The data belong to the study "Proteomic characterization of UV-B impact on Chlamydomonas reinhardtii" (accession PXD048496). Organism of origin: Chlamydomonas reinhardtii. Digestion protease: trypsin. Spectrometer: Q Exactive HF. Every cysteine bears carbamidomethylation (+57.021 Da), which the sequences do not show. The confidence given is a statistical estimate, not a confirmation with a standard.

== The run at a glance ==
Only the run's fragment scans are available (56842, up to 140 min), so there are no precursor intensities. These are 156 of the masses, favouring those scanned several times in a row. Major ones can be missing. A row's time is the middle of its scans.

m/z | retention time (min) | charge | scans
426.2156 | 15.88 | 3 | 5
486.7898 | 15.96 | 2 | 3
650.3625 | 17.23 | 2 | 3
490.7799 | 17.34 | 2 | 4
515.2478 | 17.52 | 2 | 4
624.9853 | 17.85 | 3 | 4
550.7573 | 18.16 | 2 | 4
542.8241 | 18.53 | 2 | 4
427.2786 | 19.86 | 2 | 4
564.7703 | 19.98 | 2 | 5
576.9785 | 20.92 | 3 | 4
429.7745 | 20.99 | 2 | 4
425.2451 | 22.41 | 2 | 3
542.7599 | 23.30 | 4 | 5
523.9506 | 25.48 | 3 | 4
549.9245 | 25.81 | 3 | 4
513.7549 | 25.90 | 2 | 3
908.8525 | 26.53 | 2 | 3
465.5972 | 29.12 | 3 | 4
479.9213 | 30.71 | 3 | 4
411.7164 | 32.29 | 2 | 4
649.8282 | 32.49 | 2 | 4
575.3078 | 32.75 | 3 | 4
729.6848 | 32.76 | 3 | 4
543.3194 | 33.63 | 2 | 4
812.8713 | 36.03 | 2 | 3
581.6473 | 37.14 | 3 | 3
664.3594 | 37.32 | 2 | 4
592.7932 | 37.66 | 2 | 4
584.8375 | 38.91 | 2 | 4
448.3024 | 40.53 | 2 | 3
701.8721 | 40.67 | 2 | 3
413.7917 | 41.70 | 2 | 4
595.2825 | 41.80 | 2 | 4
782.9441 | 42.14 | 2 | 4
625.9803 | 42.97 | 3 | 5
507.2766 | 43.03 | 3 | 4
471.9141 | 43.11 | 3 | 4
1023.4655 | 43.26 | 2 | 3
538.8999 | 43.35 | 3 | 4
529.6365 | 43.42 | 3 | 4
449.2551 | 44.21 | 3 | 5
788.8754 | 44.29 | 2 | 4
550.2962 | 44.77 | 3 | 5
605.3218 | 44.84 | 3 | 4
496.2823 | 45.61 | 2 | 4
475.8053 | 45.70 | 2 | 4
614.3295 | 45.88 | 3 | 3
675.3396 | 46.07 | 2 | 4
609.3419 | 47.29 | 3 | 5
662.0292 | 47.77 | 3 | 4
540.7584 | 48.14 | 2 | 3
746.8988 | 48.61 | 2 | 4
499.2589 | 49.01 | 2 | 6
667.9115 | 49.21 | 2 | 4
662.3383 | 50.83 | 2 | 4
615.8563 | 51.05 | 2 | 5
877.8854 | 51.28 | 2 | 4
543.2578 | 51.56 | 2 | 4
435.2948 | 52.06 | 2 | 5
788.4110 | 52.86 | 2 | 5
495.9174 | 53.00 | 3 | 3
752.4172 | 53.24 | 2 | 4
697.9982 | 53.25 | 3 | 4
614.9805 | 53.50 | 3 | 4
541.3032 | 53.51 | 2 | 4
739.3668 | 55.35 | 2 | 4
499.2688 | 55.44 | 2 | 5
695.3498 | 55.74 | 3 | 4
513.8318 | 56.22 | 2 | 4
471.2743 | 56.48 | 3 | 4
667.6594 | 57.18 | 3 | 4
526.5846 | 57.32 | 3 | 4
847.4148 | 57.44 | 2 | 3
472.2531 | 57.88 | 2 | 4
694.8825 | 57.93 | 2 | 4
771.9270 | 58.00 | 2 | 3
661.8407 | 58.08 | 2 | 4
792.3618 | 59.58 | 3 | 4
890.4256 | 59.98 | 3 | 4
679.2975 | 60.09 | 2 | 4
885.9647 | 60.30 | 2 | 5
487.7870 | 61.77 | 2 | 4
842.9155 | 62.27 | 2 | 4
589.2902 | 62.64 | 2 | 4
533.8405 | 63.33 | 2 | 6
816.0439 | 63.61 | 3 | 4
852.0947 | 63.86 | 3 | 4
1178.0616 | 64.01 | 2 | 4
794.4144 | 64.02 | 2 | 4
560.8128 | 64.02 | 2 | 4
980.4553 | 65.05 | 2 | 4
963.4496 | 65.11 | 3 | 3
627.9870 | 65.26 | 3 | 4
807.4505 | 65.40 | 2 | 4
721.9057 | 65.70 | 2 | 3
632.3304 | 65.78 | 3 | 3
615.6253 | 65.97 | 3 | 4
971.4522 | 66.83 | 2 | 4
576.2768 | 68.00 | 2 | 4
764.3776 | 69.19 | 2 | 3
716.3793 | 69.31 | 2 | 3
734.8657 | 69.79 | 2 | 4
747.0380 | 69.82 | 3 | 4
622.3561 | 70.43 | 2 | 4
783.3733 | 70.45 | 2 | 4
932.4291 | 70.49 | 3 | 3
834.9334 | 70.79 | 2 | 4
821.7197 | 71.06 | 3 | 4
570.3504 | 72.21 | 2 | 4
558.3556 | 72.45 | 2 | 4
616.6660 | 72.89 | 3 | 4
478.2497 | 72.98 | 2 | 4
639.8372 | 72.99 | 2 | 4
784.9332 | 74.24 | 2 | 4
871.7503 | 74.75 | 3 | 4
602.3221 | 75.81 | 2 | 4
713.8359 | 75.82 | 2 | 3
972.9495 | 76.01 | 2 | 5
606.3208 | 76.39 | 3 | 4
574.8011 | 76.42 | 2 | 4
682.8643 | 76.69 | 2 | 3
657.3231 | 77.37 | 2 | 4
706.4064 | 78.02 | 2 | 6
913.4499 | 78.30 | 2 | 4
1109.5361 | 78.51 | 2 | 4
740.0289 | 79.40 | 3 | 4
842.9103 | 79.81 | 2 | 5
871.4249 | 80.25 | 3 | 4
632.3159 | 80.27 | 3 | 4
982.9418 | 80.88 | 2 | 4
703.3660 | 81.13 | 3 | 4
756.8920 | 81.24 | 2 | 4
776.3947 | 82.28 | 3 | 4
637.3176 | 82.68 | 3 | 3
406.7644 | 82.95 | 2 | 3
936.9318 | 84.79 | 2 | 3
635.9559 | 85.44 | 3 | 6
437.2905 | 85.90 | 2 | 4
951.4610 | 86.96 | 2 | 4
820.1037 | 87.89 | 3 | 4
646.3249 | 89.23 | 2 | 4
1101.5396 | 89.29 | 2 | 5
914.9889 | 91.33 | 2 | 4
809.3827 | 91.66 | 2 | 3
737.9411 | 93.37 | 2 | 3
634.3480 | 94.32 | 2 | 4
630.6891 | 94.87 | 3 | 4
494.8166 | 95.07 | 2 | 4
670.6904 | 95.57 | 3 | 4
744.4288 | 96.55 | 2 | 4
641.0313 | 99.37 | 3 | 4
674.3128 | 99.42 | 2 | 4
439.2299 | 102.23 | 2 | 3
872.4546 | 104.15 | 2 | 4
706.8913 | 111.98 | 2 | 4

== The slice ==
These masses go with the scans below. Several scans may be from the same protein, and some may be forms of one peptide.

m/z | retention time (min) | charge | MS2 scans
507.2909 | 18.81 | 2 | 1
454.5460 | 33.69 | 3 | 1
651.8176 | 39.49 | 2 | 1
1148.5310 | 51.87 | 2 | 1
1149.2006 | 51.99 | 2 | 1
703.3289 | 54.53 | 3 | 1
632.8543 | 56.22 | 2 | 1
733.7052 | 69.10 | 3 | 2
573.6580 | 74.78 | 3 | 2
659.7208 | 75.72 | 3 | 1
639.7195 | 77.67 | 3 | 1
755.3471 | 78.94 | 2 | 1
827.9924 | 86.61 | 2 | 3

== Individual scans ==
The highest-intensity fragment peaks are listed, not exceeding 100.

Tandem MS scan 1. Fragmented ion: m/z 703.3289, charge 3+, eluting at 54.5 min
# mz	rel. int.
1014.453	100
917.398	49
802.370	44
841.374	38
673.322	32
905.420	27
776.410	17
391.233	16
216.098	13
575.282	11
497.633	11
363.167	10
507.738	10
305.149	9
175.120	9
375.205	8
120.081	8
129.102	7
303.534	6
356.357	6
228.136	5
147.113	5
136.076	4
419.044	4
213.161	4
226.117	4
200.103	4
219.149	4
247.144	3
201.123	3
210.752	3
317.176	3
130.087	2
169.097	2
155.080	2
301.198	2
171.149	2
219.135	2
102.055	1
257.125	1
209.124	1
Sequence: SQFVQVFGNSPDETAYYR
Estimated probability: 90%
Source protein: Protein transport protein SEC23 (CHLRE_03g180850v5, A8JH39)
Fragment assignments:
  102.06 imm E
  120.08 imm F
  136.08 imm Y
  175.12 y1
  216.10 b2
  219.15 internal FV-CO
  228.14 internal VQ
  247.14 internal FV
  363.17 b3
  375.21 internal QFV
  507.74 y8^2+
  673.32 y5
  802.37 y6
  917.40 y7
  1014.45 y8

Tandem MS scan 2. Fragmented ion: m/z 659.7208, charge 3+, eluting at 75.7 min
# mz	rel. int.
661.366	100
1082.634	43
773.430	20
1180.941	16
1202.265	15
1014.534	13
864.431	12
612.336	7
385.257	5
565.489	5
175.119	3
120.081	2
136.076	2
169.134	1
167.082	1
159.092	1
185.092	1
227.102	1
Sequence: VAAAEAVLVAPVLQQQLTR
Estimated probability: 60%
Source protein: Uncharacterized protein (CHLRE_07g353700v5, A0A2K3DLG9), if the peptide is right
Fragment assignments:
  175.12 y1
  612.34 b7
  773.43 y6
  1082.63 y9

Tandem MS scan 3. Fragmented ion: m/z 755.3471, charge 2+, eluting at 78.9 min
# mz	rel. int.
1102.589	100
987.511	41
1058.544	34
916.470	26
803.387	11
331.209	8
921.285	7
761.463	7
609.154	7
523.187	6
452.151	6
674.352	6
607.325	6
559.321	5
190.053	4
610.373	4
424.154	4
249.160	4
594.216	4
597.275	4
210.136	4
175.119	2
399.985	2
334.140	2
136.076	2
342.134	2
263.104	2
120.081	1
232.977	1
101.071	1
Sequence: (ac)-M(ox)DFAALEDIDGVR
Estimated probability: 99%
Source protein: Protein transport protein SEC23 (CHLRE_03g180850v5, A8JH39)
Fragment assignments:
  120.08 imm F
  175.12 y1
  190.05 b1
  263.10 internal DF
  331.21 y3
  334.14 internal DFA
  424.15 a3
  452.15 b3
  523.19 b4
  559.32 y5
  594.22 b5
  674.35 y6
  803.39 y7
  916.47 y8
  987.51 y9
  1058.54 y10

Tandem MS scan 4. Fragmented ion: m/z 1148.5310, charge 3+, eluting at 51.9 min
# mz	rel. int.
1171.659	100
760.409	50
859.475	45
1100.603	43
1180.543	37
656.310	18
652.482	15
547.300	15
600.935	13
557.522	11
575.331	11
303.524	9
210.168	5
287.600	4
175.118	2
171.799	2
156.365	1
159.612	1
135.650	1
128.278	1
Sequence: GGADGAARPEGGEAEGEGDEEAGTTAQLVNVSWVR via the M+1 peak
Estimated probability: 60%
Source protein: SAM-dependent MTase RsmB/NOP-type domain-containing protein (CHLRE_03g179860v5, A0A2K3DXQ0), if the peptide is right
Fragment assignments:
  175.12 y1
  547.30 y4
  656.31 b8
  760.41 y6
  859.48 y7
  1100.60 y9
  1171.66 y10

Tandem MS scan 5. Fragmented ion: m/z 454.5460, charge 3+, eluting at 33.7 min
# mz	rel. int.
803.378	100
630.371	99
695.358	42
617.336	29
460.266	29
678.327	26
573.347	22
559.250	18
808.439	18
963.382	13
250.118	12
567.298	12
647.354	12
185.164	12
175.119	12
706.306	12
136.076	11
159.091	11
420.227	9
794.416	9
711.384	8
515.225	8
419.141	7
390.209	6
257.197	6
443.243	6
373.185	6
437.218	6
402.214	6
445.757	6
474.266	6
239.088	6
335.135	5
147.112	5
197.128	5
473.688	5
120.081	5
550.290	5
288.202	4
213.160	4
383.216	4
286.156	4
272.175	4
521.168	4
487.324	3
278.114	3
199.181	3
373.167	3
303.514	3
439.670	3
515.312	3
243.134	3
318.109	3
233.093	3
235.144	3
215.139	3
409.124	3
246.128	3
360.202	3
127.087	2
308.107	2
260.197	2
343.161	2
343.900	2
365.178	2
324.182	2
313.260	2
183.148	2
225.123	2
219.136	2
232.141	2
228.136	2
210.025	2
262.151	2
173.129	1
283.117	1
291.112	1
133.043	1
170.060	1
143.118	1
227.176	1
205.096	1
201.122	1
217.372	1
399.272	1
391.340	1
Sequence: VWICPFCHSR
Estimated probability: 95%
Source protein: Protein transport protein SEC23 (CHLRE_03g180850v5, A8JH39)
Fragment assignments:
  120.08 imm F
  133.04 imm C(cam)
  159.09 imm W
  175.12 y1
  262.15 y2
  286.16 b2
  473.69 y7-NH3^2+
  559.25 y4
  706.31 y5
  803.38 b6
  963.38 y7
Probable co-eluting peptide: NYGIWVR, charge 2, m/z 454.24; its peaks: b2 278.11, b3 335.14, y3 460.27, y4 573.35, y5 630.37

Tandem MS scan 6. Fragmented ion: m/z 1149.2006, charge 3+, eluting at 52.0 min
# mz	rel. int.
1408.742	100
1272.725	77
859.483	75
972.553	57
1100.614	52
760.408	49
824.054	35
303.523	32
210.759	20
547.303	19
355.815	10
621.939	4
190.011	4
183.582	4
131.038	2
Sequence: GGADGAARPEGGEAEGEGDEEAGTTAQLVNVSWVR via the M+3 peak
Estimated probability: 60%
Source protein: SAM-dependent MTase RsmB/NOP-type domain-containing protein (CHLRE_03g179860v5, A0A2K3DXQ0), if the peptide is right
Fragment assignments:
  547.30 y4
  760.41 y6
  859.48 y7
  972.55 y8
  1100.61 y9
  1272.73 y11

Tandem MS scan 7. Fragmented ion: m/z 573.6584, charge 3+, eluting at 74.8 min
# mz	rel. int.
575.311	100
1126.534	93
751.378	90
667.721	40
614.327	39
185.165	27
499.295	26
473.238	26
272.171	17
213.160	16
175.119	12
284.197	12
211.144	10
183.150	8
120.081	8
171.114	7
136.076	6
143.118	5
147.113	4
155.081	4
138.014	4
Sequence: LVAVPLFDLHDNLPR
Estimated probability: 99%
Source protein: Pre-mRNA cleavage factor Im 25 kDa subunit (CHLRE_10g462700v5, A0A2K3DC04)
Fragment assignments:
  120.08 imm F
  143.12 internal VA-CO
  171.11 internal VA
  175.12 y1
  183.15 internal PL-CO
  185.17 a2
  211.14 internal PL
  213.16 b2
  272.17 y2
  284.20 b3
  473.24 internal PLFD
  499.30 y4
  614.33 y5
  751.38 y6

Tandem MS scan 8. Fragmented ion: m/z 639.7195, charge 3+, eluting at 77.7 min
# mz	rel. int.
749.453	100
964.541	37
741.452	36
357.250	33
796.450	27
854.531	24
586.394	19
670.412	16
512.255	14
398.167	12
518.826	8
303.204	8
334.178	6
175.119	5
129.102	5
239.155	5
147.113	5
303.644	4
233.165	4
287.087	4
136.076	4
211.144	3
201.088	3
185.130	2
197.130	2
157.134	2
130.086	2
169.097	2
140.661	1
Sequence: GVKPVLSDPAVLAALEPLK
Estimated probability: 90%
Source protein: SAM-dependent MTase RsmB/NOP-type domain-containing protein (CHLRE_03g179860v5, A0A2K3DXQ0)
Fragment assignments:
  129.10 a2
  130.09 y1-NH3
  147.11 y1
  157.13 internal LA-CO
  169.10 internal PA
  185.13 internal LA
  197.13 internal PV
  211.14 internal PL
  357.25 y3
  670.41 y6
  741.45 y7
  796.45 b8
  854.53 y8
  964.54 b10

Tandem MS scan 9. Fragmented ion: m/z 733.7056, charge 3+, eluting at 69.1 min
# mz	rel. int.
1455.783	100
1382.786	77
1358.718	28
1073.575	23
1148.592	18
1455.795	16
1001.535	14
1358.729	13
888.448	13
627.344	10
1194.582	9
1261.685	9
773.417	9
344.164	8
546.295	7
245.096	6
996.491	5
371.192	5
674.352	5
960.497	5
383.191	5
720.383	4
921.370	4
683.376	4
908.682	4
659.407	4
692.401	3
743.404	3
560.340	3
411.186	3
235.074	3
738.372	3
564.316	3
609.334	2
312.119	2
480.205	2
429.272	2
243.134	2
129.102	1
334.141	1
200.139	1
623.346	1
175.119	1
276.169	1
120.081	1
Sequence: (pyro)-QEAVSM(ox)VPPLFLDVQPHHR
Estimated probability: 99%
Source protein: SAM-dependent MTase RsmB/NOP-type domain-containing protein (CHLRE_03g179860v5, A0A2K3DXQ0)
Fragment assignments:
  120.08 imm F
  175.12 y1
  235.07 internal SM(ox)
  312.12 b3
  334.14 internal VSM(ox)
  344.16 internal M(ox)VP
  383.19 a4
  411.19 b4
  480.21 b5-H2O
  546.30 y4
  674.35 y5
  683.38 internal PPLFLD
  773.42 y6
  888.45 y7
  1001.54 y8
  1148.59 y9
  1261.69 y10
  1358.73 y11
  1455.78 y12
Probable co-eluting peptide: IEQVPM(ox)VPLVLDDAVEGVKK, charge 3, m/z 732.41; its peaks: b2 243.13, b3 371.19, y5 560.34, y6 659.41, y9 960.50, y13 1382.79

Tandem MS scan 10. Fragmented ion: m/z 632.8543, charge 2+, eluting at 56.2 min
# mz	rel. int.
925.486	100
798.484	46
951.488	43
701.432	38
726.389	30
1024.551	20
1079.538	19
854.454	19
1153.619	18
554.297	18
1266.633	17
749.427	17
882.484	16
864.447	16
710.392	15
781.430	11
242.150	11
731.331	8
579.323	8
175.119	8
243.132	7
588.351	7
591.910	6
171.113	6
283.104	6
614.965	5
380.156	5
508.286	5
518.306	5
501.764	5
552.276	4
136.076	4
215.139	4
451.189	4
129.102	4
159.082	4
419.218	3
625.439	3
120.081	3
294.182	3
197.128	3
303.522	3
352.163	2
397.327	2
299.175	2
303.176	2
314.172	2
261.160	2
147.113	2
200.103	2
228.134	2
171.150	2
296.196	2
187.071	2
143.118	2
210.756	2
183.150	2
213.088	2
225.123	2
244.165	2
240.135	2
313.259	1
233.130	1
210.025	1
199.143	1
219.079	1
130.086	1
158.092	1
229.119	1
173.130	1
Sequence: (pyro)-QGNPAILATLQR
Estimated probability: 90%
Source protein: 2-(3-amino-3-carboxypropyl)histidine synthase subunit 1 (CHLRE_09g408500v5, A0A2K3DFF8)
Fragment assignments:
  158.09 y1-NH3
  175.12 y1
  283.10 b3
  303.18 y2
  352.16 a4
  380.16 b4
  451.19 b5
  588.35 y5
  701.43 y6

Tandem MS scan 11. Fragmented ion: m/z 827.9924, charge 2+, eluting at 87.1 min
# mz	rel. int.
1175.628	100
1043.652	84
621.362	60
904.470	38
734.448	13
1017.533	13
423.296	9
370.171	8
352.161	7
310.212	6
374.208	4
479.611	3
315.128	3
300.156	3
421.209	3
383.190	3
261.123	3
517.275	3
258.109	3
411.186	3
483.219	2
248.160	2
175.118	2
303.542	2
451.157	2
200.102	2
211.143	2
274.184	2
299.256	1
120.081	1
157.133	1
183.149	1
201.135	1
Sequence: LAQEGLPLVLPYITK
Estimated probability: 90%
Source protein: SAM-dependent MTase RsmB/NOP-type domain-containing protein (CHLRE_03g179860v5, A0A2K3DXQ0)
Fragment assignments:
  157.13 a2
  183.15 internal LP-CO
  200.10 internal AQ
  211.14 internal LP
  248.16 y2
  258.11 internal QE
  261.12 internal PY
  300.16 internal EGL
  310.21 internal PLV
  315.13 internal QEG
  374.21 internal LPY
  423.30 internal LPLV
  621.36 y5
  734.45 y6
  1043.65 y9

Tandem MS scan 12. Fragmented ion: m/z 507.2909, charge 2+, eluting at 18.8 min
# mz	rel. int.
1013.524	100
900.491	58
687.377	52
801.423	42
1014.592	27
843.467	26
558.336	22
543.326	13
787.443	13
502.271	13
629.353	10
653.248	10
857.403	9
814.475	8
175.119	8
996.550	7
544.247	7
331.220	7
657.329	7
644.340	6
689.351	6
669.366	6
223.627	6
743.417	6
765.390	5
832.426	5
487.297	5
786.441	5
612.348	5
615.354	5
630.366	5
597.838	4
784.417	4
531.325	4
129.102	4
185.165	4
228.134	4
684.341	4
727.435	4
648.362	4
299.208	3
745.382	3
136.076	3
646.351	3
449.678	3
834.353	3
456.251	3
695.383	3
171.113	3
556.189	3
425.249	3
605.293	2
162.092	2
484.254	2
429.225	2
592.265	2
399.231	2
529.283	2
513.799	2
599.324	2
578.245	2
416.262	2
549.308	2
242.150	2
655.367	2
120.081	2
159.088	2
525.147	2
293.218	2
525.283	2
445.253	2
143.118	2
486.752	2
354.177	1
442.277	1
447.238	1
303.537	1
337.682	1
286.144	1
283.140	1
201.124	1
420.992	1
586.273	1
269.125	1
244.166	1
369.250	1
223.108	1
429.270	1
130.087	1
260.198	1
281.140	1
Sequence: LGGVEAALQR
Estimated probability: 99%
Source protein: serine--tRNA ligase (CHLRE_02g082877v5, A0A2K3E0P9)
Fragment assignments:
  143.12 a2
  171.11 b2
  175.12 y1
  228.13 b3
  399.23 y3-NH3
  416.26 y3
  487.30 y4
  558.34 y5
  669.37 y6-H2O
  687.38 y6
  786.44 y7
  843.47 y8
  900.49 y9

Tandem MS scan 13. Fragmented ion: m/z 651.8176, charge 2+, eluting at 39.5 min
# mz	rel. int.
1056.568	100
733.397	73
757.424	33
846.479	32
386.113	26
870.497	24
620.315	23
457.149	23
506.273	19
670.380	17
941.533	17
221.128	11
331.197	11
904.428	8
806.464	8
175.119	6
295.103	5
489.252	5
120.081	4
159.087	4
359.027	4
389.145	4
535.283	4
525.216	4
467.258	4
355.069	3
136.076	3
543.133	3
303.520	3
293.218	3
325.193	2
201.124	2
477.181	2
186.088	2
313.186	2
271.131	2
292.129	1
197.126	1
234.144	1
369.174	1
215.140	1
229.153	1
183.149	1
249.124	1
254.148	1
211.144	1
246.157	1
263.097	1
Sequence: (pyro)-QCNAILNPYAR
Estimated probability: 99%
Source protein: Protein transport protein SEC23 (CHLRE_03g180850v5, A8JH39)
Fragment assignments:
  136.08 imm Y
  175.12 y1
  186.09 internal NA
  246.16 y2
  386.11 b3
  457.15 b4
  489.25 y4-NH3
  506.27 y4
  620.32 y5
  733.40 y6
  846.48 y7

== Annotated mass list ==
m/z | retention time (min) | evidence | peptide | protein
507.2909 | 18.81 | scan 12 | LGGVEAALQR | serine--tRNA ligase (A0A2K3E0P9)
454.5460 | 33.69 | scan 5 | VWICPFCHSR | Protein transport protein SEC23 (A8JH39)
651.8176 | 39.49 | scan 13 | (pyro)-QCNAILNPYAR | Protein transport protein SEC23 (A8JH39)
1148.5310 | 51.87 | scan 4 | GGADGAARPEGGEAEGEGDEEAGTTAQLVNVSWVR via the M+1 peak (uncertain) | SAM-dependent MTase RsmB/NOP-type domain-containing protein (A0A2K3DXQ0), if the peptide is right
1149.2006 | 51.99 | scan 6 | GGADGAARPEGGEAEGEGDEEAGTTAQLVNVSWVR via the M+3 peak (uncertain) | SAM-dependent MTase RsmB/NOP-type domain-containing protein (A0A2K3DXQ0), if the peptide is right
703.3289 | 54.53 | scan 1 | SQFVQVFGNSPDETAYYR | Protein transport protein SEC23 (A8JH39)
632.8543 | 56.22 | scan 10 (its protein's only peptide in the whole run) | (pyro)-QGNPAILATLQR | 2-(3-amino-3-carboxypropyl)histidine synthase subunit 1 (A0A2K3DFF8) (rests on one peptide)
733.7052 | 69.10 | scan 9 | (pyro)-QEAVSM(ox)VPPLFLDVQPHHR | SAM-dependent MTase RsmB/NOP-type domain-containing protein (A0A2K3DXQ0)
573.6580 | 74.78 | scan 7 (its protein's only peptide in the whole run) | LVAVPLFDLHDNLPR | Pre-mRNA cleavage factor Im 25 kDa subunit (A0A2K3DC04) (rests on one peptide)
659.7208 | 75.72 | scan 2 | VAAAEAVLVAPVLQQQLTR (uncertain) | Uncharacterized protein (A0A2K3DLG9), if the peptide is right
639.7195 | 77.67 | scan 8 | GVKPVLSDPAVLAALEPLK | SAM-dependent MTase RsmB/NOP-type domain-containing protein (A0A2K3DXQ0)
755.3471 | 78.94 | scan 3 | (ac)-M(ox)DFAALEDIDGVR | Protein transport protein SEC23 (A8JH39)
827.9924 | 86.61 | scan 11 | LAQEGLPLVLPYITK | SAM-dependent MTase RsmB/NOP-type domain-containing protein (A0A2K3DXQ0)

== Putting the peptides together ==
- Scans 1, 3, 5 and 13: 4 peptides of Protein transport protein SEC23 (CHLRE_03g180850v5, A8JH39). These scans cover residues 1-13, 58-68, 75-84 and 589-606 of its 762 residues.
- Scans 8, 9 and 11: 3 peptides of SAM-dependent MTase RsmB/NOP-type domain-containing protein (CHLRE_03g179860v5, A0A2K3DXQ0). These scans cover residues 162-180, 739-753 and 790-808 of its 918 residues. Scans 4 and 6 may belong here too.